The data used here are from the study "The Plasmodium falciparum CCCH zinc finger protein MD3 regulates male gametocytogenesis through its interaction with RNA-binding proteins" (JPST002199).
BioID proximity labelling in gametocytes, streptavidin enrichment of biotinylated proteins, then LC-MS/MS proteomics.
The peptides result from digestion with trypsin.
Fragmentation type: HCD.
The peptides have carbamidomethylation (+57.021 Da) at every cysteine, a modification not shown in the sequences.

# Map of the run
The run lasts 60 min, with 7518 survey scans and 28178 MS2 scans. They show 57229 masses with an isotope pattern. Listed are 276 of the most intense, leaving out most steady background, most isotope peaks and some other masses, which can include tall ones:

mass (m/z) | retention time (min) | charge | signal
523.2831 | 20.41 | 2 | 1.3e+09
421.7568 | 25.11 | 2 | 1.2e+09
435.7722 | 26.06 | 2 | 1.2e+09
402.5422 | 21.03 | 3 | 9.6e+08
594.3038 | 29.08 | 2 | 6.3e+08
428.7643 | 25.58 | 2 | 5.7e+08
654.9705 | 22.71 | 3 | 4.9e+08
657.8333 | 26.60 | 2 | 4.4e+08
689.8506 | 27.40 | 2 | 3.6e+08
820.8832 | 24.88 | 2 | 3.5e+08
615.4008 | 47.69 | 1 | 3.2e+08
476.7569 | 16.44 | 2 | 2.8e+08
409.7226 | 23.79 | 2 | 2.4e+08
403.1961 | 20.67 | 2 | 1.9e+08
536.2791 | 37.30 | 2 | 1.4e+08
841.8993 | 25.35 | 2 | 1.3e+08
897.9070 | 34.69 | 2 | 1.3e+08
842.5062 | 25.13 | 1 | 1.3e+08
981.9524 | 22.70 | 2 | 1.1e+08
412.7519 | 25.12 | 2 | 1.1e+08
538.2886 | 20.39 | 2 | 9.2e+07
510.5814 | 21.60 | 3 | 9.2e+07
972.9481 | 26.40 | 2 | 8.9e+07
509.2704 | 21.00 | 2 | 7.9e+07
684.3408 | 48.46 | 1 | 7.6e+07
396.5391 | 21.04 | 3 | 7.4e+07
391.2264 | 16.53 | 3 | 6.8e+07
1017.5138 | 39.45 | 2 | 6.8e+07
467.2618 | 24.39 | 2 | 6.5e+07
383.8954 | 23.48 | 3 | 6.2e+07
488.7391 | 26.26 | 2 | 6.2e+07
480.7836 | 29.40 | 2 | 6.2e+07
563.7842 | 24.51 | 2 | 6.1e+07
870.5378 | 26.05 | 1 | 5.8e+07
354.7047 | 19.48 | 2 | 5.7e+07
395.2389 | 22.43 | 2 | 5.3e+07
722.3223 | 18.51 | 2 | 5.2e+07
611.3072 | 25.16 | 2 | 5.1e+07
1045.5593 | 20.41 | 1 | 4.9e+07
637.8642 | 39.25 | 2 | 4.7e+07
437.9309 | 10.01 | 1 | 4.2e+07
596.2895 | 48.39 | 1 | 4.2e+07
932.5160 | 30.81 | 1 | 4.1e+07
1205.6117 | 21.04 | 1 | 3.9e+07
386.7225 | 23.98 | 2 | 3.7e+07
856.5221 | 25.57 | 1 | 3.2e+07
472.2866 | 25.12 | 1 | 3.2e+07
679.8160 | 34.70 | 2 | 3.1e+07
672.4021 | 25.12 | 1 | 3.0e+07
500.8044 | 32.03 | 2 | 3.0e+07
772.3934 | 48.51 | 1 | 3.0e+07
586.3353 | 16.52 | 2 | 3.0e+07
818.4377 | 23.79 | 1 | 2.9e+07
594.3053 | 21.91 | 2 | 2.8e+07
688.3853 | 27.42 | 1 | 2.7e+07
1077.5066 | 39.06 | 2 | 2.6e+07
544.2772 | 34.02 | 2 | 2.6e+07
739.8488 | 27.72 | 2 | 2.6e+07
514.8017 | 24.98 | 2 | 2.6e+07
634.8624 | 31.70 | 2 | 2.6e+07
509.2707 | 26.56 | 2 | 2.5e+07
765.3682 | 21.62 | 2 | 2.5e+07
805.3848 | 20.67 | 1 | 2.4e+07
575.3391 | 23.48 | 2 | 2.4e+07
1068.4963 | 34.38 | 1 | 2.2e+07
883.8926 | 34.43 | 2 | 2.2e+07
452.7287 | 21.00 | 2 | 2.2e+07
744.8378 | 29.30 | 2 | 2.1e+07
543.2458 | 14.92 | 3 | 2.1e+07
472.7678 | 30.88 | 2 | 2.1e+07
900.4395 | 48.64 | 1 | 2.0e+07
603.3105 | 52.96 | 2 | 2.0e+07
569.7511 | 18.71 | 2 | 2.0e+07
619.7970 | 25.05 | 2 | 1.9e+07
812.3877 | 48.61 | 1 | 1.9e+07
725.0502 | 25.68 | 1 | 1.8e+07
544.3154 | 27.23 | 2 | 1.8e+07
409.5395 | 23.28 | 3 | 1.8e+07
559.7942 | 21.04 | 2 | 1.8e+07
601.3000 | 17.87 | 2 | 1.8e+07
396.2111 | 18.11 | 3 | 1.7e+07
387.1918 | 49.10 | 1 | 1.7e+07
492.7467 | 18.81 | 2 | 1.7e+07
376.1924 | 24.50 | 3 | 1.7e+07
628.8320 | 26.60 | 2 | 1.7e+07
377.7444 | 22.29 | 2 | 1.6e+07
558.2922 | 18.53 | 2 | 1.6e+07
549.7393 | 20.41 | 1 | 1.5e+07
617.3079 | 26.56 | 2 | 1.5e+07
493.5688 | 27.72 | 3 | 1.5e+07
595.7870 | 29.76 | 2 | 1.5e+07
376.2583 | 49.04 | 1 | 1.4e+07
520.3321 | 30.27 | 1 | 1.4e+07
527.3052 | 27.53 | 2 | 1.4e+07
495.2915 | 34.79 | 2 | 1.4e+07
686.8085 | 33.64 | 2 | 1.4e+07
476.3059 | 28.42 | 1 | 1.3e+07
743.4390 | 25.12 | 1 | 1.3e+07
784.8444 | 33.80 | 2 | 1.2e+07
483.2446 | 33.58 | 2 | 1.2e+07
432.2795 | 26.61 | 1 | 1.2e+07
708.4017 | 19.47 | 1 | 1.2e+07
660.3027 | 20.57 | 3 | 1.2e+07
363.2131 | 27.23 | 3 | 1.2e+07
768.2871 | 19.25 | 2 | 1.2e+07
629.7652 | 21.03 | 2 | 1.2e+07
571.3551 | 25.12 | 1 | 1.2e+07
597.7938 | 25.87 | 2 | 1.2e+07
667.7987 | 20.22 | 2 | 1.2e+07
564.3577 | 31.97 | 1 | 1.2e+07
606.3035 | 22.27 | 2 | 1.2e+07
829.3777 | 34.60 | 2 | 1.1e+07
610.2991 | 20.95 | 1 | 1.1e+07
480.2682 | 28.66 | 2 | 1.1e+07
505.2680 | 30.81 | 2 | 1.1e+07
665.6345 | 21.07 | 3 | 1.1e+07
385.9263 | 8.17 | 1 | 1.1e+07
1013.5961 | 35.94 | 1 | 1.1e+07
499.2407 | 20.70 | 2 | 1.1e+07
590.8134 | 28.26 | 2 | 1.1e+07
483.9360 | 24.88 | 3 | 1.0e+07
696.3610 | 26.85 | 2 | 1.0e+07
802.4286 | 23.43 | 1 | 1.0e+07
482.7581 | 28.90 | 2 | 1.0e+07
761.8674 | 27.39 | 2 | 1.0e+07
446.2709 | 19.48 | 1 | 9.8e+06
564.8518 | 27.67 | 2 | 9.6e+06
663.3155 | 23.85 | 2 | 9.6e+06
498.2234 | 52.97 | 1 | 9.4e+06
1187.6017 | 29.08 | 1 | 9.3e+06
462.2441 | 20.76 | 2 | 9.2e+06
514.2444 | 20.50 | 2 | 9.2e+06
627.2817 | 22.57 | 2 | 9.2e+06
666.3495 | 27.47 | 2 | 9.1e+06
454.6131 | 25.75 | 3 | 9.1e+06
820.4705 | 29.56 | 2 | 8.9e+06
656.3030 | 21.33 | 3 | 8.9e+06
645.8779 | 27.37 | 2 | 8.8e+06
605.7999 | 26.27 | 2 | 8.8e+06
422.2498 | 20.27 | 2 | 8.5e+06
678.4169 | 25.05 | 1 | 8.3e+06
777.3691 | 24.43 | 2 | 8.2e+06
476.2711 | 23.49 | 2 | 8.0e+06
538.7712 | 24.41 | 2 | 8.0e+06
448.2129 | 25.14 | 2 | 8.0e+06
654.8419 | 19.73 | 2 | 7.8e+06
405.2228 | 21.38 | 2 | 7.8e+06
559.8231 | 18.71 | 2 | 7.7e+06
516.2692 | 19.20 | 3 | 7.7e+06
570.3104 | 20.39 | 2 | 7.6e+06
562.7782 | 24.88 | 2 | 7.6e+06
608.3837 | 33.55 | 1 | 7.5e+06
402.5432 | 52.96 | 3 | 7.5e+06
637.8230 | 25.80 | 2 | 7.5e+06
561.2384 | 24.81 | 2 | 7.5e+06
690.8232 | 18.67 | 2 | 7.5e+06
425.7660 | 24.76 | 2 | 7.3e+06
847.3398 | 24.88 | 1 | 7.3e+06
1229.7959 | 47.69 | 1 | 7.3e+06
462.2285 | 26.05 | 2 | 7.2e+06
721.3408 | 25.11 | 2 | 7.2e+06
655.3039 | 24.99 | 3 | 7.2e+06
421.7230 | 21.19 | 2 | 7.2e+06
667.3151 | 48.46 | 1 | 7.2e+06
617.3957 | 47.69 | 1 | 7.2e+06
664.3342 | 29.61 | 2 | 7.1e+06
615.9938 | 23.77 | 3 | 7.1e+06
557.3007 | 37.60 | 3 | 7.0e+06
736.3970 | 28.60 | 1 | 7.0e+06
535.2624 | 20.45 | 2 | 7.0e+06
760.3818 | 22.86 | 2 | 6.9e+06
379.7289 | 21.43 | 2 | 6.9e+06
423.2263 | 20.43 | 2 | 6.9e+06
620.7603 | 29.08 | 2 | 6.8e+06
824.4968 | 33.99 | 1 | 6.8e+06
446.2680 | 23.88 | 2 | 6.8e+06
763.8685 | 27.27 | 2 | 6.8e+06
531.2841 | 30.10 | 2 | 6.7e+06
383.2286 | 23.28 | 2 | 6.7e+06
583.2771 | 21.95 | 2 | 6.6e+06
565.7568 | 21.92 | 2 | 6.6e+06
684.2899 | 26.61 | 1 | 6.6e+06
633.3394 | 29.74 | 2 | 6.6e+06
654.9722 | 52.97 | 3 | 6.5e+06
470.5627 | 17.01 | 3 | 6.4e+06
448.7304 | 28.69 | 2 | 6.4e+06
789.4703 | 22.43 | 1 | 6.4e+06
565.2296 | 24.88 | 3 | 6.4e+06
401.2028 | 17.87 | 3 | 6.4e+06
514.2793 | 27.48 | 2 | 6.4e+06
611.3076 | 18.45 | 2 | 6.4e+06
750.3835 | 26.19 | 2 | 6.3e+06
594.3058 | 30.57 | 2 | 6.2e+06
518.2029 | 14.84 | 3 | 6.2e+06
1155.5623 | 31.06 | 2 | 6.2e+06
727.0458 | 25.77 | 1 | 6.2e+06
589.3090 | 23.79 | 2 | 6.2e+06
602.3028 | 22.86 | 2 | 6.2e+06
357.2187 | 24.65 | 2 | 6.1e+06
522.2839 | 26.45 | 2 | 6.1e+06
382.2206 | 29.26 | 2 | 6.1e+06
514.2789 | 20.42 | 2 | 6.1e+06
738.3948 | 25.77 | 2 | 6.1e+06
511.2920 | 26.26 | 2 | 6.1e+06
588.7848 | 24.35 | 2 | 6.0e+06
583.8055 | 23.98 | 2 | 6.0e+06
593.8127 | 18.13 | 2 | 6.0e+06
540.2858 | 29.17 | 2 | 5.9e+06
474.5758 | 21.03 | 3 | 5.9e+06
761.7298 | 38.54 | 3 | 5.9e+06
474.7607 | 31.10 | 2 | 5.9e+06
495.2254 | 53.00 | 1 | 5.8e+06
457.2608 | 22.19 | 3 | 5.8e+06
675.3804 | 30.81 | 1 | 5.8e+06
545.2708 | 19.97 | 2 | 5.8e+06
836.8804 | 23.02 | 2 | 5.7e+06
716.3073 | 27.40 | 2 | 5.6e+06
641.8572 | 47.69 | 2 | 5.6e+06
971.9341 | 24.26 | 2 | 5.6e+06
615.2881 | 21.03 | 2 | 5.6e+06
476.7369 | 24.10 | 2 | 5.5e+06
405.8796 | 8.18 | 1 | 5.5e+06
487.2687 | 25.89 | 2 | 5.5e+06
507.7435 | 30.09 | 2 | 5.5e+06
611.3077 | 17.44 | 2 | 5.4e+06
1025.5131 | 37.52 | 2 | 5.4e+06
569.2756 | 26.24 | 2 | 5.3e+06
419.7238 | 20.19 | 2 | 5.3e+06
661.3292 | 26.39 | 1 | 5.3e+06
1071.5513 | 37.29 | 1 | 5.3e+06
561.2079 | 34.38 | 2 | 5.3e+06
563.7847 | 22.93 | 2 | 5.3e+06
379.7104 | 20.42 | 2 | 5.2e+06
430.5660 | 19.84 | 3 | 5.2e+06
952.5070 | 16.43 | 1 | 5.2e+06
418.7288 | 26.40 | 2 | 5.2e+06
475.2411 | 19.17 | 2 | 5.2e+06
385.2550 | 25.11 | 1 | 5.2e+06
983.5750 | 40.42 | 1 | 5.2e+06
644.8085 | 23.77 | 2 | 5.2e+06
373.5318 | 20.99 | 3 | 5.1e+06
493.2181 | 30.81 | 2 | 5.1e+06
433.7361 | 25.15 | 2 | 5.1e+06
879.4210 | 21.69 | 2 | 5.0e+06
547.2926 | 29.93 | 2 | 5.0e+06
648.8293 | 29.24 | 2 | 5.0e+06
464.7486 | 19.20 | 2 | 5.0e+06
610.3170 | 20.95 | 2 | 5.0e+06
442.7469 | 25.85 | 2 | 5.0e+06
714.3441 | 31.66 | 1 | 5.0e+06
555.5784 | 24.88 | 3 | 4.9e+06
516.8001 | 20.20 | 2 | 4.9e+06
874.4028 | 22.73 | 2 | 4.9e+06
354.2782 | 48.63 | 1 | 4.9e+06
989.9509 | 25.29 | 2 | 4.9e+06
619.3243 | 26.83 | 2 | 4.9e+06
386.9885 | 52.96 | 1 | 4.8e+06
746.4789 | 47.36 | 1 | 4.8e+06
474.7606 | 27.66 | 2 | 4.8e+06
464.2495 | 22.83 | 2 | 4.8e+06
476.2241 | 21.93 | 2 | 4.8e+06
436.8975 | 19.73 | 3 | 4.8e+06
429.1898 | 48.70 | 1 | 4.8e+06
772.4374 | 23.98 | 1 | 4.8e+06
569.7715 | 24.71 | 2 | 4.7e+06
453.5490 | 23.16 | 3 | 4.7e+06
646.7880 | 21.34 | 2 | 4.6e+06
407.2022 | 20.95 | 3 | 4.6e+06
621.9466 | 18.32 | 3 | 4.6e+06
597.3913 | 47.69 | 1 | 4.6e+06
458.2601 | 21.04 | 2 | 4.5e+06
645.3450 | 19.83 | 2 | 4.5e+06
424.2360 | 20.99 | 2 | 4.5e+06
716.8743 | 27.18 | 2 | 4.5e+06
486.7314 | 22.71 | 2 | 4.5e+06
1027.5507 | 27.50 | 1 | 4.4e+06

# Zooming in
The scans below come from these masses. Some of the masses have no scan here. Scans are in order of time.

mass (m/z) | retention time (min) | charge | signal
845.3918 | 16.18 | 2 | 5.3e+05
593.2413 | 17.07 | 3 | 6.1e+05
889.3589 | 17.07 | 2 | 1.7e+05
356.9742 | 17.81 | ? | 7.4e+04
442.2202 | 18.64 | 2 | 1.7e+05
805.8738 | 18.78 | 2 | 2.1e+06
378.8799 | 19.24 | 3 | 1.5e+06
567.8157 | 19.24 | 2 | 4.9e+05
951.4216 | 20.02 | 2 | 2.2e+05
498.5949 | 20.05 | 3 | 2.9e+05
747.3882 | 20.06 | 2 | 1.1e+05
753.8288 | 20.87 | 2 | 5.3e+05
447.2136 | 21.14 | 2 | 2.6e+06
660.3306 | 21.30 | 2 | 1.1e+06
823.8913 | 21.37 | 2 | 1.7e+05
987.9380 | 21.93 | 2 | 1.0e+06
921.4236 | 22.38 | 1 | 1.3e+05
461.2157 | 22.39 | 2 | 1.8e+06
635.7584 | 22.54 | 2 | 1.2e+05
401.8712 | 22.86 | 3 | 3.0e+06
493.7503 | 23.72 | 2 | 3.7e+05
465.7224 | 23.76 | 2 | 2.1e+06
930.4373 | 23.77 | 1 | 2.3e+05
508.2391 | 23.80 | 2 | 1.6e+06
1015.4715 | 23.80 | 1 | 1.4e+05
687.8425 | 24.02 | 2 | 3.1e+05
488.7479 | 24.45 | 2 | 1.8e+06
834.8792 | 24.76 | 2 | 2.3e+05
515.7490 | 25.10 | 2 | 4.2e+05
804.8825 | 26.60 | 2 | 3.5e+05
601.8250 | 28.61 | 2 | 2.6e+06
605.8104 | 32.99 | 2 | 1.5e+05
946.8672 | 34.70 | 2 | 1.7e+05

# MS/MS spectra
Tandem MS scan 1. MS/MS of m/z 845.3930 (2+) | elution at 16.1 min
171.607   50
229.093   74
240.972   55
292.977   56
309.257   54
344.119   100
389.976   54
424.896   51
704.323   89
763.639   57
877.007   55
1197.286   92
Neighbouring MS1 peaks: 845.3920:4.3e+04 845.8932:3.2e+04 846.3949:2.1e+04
Ranked matches:
#1 NNDINSTNINNTNNK: 60%
Peak assignments:
mz,ion
704.323,y6
229.093,b2
344.119,b3

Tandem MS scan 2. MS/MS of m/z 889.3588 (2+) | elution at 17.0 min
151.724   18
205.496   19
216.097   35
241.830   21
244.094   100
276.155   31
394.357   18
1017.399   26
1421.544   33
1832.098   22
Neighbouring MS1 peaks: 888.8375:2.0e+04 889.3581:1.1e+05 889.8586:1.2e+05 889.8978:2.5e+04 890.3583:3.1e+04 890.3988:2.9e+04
Ranked matches:
#1 NEIGTDMCNHTNDEK: 90%
Peak assignments:
mz,ion
276.155,y2
1017.399,y8
1421.544,y12
244.094,b2
216.097,a2

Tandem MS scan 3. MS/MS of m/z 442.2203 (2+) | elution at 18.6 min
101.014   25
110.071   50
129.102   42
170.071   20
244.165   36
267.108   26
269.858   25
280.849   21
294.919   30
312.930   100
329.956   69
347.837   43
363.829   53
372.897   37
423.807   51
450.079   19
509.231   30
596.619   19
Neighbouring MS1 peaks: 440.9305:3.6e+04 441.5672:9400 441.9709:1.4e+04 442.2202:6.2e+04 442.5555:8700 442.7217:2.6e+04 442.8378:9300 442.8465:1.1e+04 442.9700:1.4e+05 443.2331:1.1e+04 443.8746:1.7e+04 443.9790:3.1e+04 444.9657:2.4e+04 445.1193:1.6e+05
Ranked matches:
#1 HEIEMPK: 90%
Peak assignments:
mz,ion
244.165,y2
267.108,b2
509.231,b4
129.102,y1-H2O
110.071,Imm-H

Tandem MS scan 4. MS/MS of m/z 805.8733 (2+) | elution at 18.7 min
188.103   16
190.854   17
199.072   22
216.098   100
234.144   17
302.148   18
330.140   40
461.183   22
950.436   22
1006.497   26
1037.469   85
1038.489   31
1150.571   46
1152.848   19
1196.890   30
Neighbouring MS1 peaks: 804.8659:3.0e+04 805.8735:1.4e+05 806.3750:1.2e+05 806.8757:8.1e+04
Ranked matches:
#1 NTNMISSNSNSNISK: 90%
Peak assignments:
mz,ion
234.144,y2
1150.571,y11
216.098,b2
330.140,b3
461.183,b4
199.072,b2-NH3
188.103,a2
302.148,a3

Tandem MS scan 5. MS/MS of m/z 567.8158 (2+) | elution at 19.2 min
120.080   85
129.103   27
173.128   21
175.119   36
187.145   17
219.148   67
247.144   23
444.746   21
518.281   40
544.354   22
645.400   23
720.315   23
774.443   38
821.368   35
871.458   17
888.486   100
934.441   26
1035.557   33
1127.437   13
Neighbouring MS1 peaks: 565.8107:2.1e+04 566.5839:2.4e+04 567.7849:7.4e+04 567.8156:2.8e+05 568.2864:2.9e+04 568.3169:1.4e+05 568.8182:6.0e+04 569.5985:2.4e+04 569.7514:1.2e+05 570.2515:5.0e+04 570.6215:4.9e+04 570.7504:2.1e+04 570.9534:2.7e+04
Ranked matches:
#1 VFNETQLKR: 99%
Peak assignments:
mz,ion
175.119,y1
544.354,y4
645.400,y5
774.443,y6
888.486,y7
444.746,y7 2+
1035.557,y8
518.281,y8 2+
247.144,b2
871.458,y7-NH3
219.148,a2
120.080,Imm-F

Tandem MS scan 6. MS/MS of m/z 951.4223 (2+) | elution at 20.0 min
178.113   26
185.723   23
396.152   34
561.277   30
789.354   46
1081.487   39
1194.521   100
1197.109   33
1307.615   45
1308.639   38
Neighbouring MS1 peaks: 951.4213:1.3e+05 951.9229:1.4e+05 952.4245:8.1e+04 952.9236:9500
Ranked matches:
#1 ENTSYINQYNNSGGANR: 90%
Peak assignments:
mz,ion
561.277,y6
789.354,y8
1194.521,y11
1307.615,y12

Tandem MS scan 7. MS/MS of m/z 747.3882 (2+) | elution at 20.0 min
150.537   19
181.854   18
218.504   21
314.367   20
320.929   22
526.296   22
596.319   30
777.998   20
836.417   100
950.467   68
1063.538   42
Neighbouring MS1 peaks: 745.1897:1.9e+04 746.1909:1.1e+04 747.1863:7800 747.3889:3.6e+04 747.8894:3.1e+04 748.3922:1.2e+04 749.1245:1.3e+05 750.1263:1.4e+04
Ranked matches:
#1 TSNKLNPVSYNTR: 90%
Peak assignments:
mz,ion
836.417,y7
950.467,y8
1063.538,y9
596.319,y10 2+
526.296,b5-H2O

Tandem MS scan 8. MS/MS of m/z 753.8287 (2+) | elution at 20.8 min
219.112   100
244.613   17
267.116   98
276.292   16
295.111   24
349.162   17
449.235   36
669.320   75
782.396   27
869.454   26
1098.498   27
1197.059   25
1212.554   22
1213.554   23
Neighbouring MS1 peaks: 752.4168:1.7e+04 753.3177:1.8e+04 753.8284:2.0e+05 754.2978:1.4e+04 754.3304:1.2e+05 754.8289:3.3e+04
Ranked matches:
#1 YMNNDSIGYNSTK: 90%
Peak assignments:
mz,ion
449.235,y4
669.320,y6
782.396,y7
1098.498,y10
1212.554,y11
295.111,b2
267.116,a2
1213.554,y11 iso1

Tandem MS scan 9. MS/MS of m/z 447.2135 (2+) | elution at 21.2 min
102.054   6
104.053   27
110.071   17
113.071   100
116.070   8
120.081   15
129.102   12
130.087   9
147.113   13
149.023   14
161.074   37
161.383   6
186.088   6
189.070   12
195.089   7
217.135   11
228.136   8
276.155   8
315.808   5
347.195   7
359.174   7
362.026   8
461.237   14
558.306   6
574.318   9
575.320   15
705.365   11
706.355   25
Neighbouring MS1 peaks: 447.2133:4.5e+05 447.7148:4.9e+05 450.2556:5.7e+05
Ranked matches:
#1 GMMINAEK: 99%
Peak assignments:
mz,ion
147.113,y1
276.155,y2
347.195,y3
461.237,y4
574.318,y5
705.365,y6
189.070,b2
129.102,y1-H2O
130.087,y1-NH3
161.074,a2
359.174,internal MIN
102.054,Imm-E
104.053,Imm-M

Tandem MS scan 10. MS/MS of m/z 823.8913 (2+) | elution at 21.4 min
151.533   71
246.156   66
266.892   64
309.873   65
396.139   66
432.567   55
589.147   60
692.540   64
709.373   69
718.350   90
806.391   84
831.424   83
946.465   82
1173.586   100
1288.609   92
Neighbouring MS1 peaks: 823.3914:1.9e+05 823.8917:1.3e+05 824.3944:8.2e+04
Ranked matches:
#1 DNKDLNDINDSNIR as its M+1 isotope: 90%
Peak assignments:
mz,ion
718.350,y6
831.424,y7
946.465,y8
1173.586,y10
1288.609,y11

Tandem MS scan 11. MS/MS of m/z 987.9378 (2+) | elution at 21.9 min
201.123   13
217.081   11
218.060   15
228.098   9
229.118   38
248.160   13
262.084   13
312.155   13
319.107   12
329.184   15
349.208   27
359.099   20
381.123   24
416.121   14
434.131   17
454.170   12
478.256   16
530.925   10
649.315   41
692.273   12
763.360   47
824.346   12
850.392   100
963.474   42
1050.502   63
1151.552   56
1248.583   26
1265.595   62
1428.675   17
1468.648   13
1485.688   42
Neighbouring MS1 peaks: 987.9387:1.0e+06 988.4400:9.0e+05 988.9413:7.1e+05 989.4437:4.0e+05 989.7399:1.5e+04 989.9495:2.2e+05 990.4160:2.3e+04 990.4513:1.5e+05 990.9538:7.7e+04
Ranked matches:
#1 IDTCGYNTSLSNGNETTK: 99%
Peak assignments:
mz,ion
248.160,y2
349.208,y3
478.256,y4
649.315,y6
763.360,y7
850.392,y8
963.474,y9
1050.502,y10
1151.552,y11
1265.595,y12
1428.675,y13
1485.688,y14
229.118,b2
1248.583,y12-NH3
1468.648,y14-NH3
312.155,b3-H2O
692.273,b6-H2O
201.123,a2
217.081,internal DT
218.060,internal CG
262.084,internal TC
319.107,internal TCG
381.123,internal CGY
434.131,internal DTCG

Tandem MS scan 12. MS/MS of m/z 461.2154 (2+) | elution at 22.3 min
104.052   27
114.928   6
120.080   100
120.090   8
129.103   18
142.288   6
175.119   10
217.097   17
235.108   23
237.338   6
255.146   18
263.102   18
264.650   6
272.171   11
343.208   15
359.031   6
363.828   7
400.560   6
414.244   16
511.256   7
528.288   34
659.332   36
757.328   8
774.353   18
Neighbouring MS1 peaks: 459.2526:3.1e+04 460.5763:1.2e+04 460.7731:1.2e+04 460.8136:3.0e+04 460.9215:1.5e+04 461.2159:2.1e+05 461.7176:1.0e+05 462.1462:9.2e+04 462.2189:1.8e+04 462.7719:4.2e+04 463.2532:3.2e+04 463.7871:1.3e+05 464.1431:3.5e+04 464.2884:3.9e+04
Ranked matches:
#1 FDMNAAPR: 99%
Peak assignments:
mz,ion
175.119,y1
272.171,y2
343.208,y3
414.244,y4
528.288,y5
264.650,y5 2+
659.332,y6
774.353,y7
263.102,b2
255.146,y2-NH3
511.256,y5-NH3
757.328,y7-NH3
235.108,a2
104.052,Imm-M
120.080,Imm-F

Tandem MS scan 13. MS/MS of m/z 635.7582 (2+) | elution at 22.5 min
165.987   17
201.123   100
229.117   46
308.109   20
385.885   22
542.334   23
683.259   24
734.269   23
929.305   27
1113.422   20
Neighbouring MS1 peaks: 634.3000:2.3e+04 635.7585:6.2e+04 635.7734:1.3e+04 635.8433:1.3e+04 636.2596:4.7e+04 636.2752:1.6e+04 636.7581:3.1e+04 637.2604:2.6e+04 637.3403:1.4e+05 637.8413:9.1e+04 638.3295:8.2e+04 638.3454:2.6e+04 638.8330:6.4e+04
Ranked matches:
#1 DIIMDNM(+15.99)CDK: 70%
#2 DIIM(+15.99)DNMCDK: 20%
The fragments leave the site open.
Peak assignments, taking the likeliest candidate:
mz,ion
683.259,y5
929.305,y7
229.117,b2
201.123,a2

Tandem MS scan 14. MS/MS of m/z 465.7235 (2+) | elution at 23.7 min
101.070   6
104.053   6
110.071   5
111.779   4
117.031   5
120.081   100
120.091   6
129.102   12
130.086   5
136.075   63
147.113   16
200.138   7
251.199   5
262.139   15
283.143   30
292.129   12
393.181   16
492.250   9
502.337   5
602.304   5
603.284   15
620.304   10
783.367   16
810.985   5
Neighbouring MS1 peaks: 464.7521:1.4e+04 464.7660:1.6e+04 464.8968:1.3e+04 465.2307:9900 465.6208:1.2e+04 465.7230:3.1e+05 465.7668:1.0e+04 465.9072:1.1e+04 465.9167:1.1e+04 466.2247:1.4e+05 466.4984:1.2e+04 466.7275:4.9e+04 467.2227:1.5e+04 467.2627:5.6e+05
Ranked matches:
#1 FYQVMDK: 99%
Peak assignments:
mz,ion
147.113,y1
262.139,y2
393.181,y3
492.250,y4
620.304,y5
783.367,y6
129.102,y1-H2O
130.086,y1-NH3
602.304,y5-H2O
603.284,y5-NH3
283.143,a2
292.129,internal YQ
101.070,Imm-Q
104.053,Imm-M
120.081,Imm-F
136.075,Imm-Y

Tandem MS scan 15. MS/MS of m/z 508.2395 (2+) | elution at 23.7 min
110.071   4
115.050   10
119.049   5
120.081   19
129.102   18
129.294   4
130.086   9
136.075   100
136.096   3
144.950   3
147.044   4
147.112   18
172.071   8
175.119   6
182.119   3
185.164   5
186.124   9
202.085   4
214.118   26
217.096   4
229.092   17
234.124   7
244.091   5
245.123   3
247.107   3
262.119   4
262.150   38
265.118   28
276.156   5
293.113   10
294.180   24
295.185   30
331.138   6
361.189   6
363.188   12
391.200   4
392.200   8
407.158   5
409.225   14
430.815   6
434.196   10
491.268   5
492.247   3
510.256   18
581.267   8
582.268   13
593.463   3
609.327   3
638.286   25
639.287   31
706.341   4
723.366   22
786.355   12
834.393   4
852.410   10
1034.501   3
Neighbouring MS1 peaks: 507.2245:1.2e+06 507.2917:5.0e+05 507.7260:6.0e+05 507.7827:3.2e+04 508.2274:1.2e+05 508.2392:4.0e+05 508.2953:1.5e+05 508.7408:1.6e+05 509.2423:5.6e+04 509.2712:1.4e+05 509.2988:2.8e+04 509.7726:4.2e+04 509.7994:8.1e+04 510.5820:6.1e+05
Ranked matches:
#1 YENVFSEK: 99%
Peak assignments:
mz,ion
147.112,y1
276.156,y2
363.188,y3
510.256,y4
609.327,y5
723.366,y6
852.410,y7
293.113,b2
407.158,b3
129.102,y1-H2O
130.086,y1-NH3
492.247,y4-H2O
706.341,y6-NH3
834.393,y7-H2O
265.118,a2
186.124,internal NV-CO
214.118,internal NV
244.091,internal EN
361.189,internal NVF
120.081,Imm-F
136.075,Imm-Y
Looks chimeric with: GGNFGFGDSR (2+), giving b2 115.050, y1 175.119, b3 229.092, y2 262.150, y4 434.196, y5 581.267, y6 638.286

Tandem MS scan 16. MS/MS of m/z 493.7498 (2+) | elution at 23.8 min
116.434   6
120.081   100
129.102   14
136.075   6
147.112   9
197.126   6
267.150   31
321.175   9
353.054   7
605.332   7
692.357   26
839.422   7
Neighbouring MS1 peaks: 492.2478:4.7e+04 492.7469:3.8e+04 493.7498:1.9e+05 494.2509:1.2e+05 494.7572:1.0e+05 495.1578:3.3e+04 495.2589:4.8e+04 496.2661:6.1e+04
Ranked matches:
#1 FFSGNISSK: 99%
Peak assignments:
mz,ion
147.112,y1
321.175,y3
692.357,y7
839.422,y8
129.102,y1-H2O
267.150,a2
120.081,Imm-F

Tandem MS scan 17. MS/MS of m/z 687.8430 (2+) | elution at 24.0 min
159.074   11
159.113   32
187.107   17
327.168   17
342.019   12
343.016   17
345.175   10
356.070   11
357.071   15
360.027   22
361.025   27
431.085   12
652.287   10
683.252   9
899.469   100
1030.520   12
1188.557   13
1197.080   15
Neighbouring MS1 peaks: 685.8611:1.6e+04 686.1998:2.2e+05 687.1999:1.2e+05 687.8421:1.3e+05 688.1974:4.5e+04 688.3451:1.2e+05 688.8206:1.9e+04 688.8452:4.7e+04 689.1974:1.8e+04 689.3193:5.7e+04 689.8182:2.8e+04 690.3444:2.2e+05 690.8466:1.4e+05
Ranked matches:
#1 SVSAMPNVNNVSR: 90%
Peak assignments:
mz,ion
899.469,y8
1030.520,y9
1188.557,y11
187.107,b2
345.175,b4
327.168,b4-H2O
159.113,a2

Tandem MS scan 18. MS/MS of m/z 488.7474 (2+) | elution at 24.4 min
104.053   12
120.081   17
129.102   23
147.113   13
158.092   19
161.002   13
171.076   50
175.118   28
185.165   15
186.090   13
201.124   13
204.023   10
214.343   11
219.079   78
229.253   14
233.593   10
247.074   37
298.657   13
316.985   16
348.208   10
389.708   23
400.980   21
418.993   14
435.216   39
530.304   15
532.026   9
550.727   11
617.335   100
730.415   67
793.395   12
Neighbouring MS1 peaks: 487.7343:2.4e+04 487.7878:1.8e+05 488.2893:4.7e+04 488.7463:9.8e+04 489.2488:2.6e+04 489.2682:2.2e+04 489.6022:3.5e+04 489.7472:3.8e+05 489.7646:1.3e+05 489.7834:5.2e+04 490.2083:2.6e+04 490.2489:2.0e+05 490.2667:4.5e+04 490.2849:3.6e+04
Ranked matches:
#1 DMLSNQIR: 95%
Peak assignments:
mz,ion
175.118,y1
530.304,y4
617.335,y5
730.415,y6
247.074,b2
158.092,y1-NH3
219.079,a2
201.124,internal LS
104.053,Imm-M

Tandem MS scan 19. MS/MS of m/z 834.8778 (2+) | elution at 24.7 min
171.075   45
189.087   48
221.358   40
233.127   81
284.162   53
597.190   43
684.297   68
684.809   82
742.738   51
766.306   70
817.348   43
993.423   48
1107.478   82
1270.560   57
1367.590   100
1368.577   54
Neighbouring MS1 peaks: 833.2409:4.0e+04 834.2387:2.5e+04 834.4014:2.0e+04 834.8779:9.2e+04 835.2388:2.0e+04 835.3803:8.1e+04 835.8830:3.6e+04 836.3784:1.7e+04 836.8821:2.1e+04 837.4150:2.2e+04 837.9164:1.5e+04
Ranked matches:
#1 STLPYNNICTNDEK: 90%
Peak assignments:
mz,ion
766.306,y6
993.423,y8
1107.478,y9
1367.590,y11
684.297,y11 2+
189.087,b2
171.075,b2-H2O
284.162,b3-H2O

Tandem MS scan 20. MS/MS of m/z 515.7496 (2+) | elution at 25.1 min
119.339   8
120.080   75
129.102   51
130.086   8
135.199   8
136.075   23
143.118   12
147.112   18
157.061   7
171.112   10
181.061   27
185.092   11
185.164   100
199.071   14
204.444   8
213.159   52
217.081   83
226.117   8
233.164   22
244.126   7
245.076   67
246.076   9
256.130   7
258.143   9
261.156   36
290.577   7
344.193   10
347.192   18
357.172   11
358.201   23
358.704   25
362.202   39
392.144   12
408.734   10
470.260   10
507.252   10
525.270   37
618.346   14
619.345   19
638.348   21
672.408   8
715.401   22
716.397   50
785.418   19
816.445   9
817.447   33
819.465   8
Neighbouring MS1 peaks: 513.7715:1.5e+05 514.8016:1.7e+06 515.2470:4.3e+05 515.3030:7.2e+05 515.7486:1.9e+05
Ranked matches:
#1 DEFLYTNK as its M+1 isotope: 99%
Peak assignments:
mz,ion
147.112,y1
261.156,y2
362.202,y3
525.270,y4
638.348,y5
785.418,y6
245.076,b2
392.144,b3
129.102,y1-H2O
130.086,y1-NH3
244.126,y2-NH3
344.193,y3-H2O
507.252,y4-H2O
217.081,a2
120.080,Imm-F
136.075,Imm-Y

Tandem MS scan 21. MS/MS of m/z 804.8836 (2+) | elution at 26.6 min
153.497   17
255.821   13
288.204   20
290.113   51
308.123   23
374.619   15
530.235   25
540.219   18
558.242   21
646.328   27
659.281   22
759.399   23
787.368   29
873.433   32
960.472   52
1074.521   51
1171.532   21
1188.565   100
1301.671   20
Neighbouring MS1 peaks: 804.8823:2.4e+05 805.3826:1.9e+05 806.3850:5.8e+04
Ranked matches:
#1 GSYINNSNINDELR: 99%
Peak assignments:
mz,ion
288.204,y2
646.328,y5
759.399,y6
873.433,y7
960.472,y8
1074.521,y9
1188.565,y10
308.123,b3
1171.532,y10-NH3
290.113,b3-H2O

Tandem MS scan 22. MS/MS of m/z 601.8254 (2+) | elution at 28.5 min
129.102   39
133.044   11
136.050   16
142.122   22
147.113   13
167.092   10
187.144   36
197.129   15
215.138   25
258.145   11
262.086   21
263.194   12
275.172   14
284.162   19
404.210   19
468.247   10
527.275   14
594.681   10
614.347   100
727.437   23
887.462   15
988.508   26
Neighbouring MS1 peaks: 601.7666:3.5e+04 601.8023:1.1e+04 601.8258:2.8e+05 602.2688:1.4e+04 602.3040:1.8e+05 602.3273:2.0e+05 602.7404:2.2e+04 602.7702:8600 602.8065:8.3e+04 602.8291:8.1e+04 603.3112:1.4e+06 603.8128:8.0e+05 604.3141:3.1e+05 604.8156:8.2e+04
Ranked matches:
#1 LTTCLPIEQK: 99%
Peak assignments:
mz,ion
147.113,y1
275.172,y2
404.210,y3
614.347,y5
727.437,y6
887.462,y7
988.508,y8
215.138,b2
129.102,y1-H2O
258.145,y2-NH3
197.129,b2-H2O
187.144,a2
262.086,internal TC
468.247,internal PIEQ
133.044,Imm-C(cam)

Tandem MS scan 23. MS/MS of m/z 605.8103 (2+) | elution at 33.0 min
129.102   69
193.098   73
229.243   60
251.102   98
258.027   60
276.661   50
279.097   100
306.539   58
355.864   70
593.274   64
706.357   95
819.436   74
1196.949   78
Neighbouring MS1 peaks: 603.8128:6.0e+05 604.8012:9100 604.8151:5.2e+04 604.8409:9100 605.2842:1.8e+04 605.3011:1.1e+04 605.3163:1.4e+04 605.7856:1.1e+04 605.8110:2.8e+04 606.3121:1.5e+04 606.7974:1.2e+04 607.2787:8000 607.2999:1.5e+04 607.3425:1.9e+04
Ranked matches:
#1 DYLLISNNMK: 90%
Peak assignments:
mz,ion
593.274,y5
706.357,y6
279.097,b2
819.436,b7
129.102,y1-H2O
251.102,a2

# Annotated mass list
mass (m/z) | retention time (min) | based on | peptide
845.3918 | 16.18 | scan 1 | NNDINSTNINNTNNK (uncertain)
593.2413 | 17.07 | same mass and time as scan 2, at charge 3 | NEIGTDMCNHTNDEK
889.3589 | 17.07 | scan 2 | NEIGTDMCNHTNDEK
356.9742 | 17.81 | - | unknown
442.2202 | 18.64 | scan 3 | HEIEMPK
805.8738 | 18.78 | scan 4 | NTNMISSNSNSNISK
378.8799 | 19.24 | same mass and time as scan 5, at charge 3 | VFNETQLKR
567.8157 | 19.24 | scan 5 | VFNETQLKR
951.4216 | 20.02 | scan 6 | ENTSYINQYNNSGGANR
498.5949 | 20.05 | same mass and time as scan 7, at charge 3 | TSNKLNPVSYNTR
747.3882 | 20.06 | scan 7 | TSNKLNPVSYNTR
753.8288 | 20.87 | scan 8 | YMNNDSIGYNSTK
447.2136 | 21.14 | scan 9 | GMMINAEK
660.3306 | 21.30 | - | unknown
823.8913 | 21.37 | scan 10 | DNKDLNDINDSNIR as its M+1 isotope
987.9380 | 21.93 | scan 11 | IDTCGYNTSLSNGNETTK
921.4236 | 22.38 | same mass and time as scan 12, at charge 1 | FDMNAAPR
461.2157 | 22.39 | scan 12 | FDMNAAPR
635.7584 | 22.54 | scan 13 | DIIMDNM(+15.99)CDK (site uncertain)
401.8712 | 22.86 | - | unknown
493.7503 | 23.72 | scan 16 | FFSGNISSK
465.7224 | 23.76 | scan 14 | FYQVMDK
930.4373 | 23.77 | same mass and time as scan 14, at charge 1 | FYQVMDK
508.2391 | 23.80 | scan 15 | YENVFSEK
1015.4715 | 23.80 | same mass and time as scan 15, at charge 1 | YENVFSEK
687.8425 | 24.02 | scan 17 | SVSAMPNVNNVSR
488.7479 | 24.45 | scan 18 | DMLSNQIR
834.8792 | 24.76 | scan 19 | STLPYNNICTNDEK
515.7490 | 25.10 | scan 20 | DEFLYTNK as its M+1 isotope
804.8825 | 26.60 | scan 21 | GSYINNSNINDELR
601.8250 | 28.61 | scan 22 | LTTCLPIEQK
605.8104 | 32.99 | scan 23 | DYLLISNNMK
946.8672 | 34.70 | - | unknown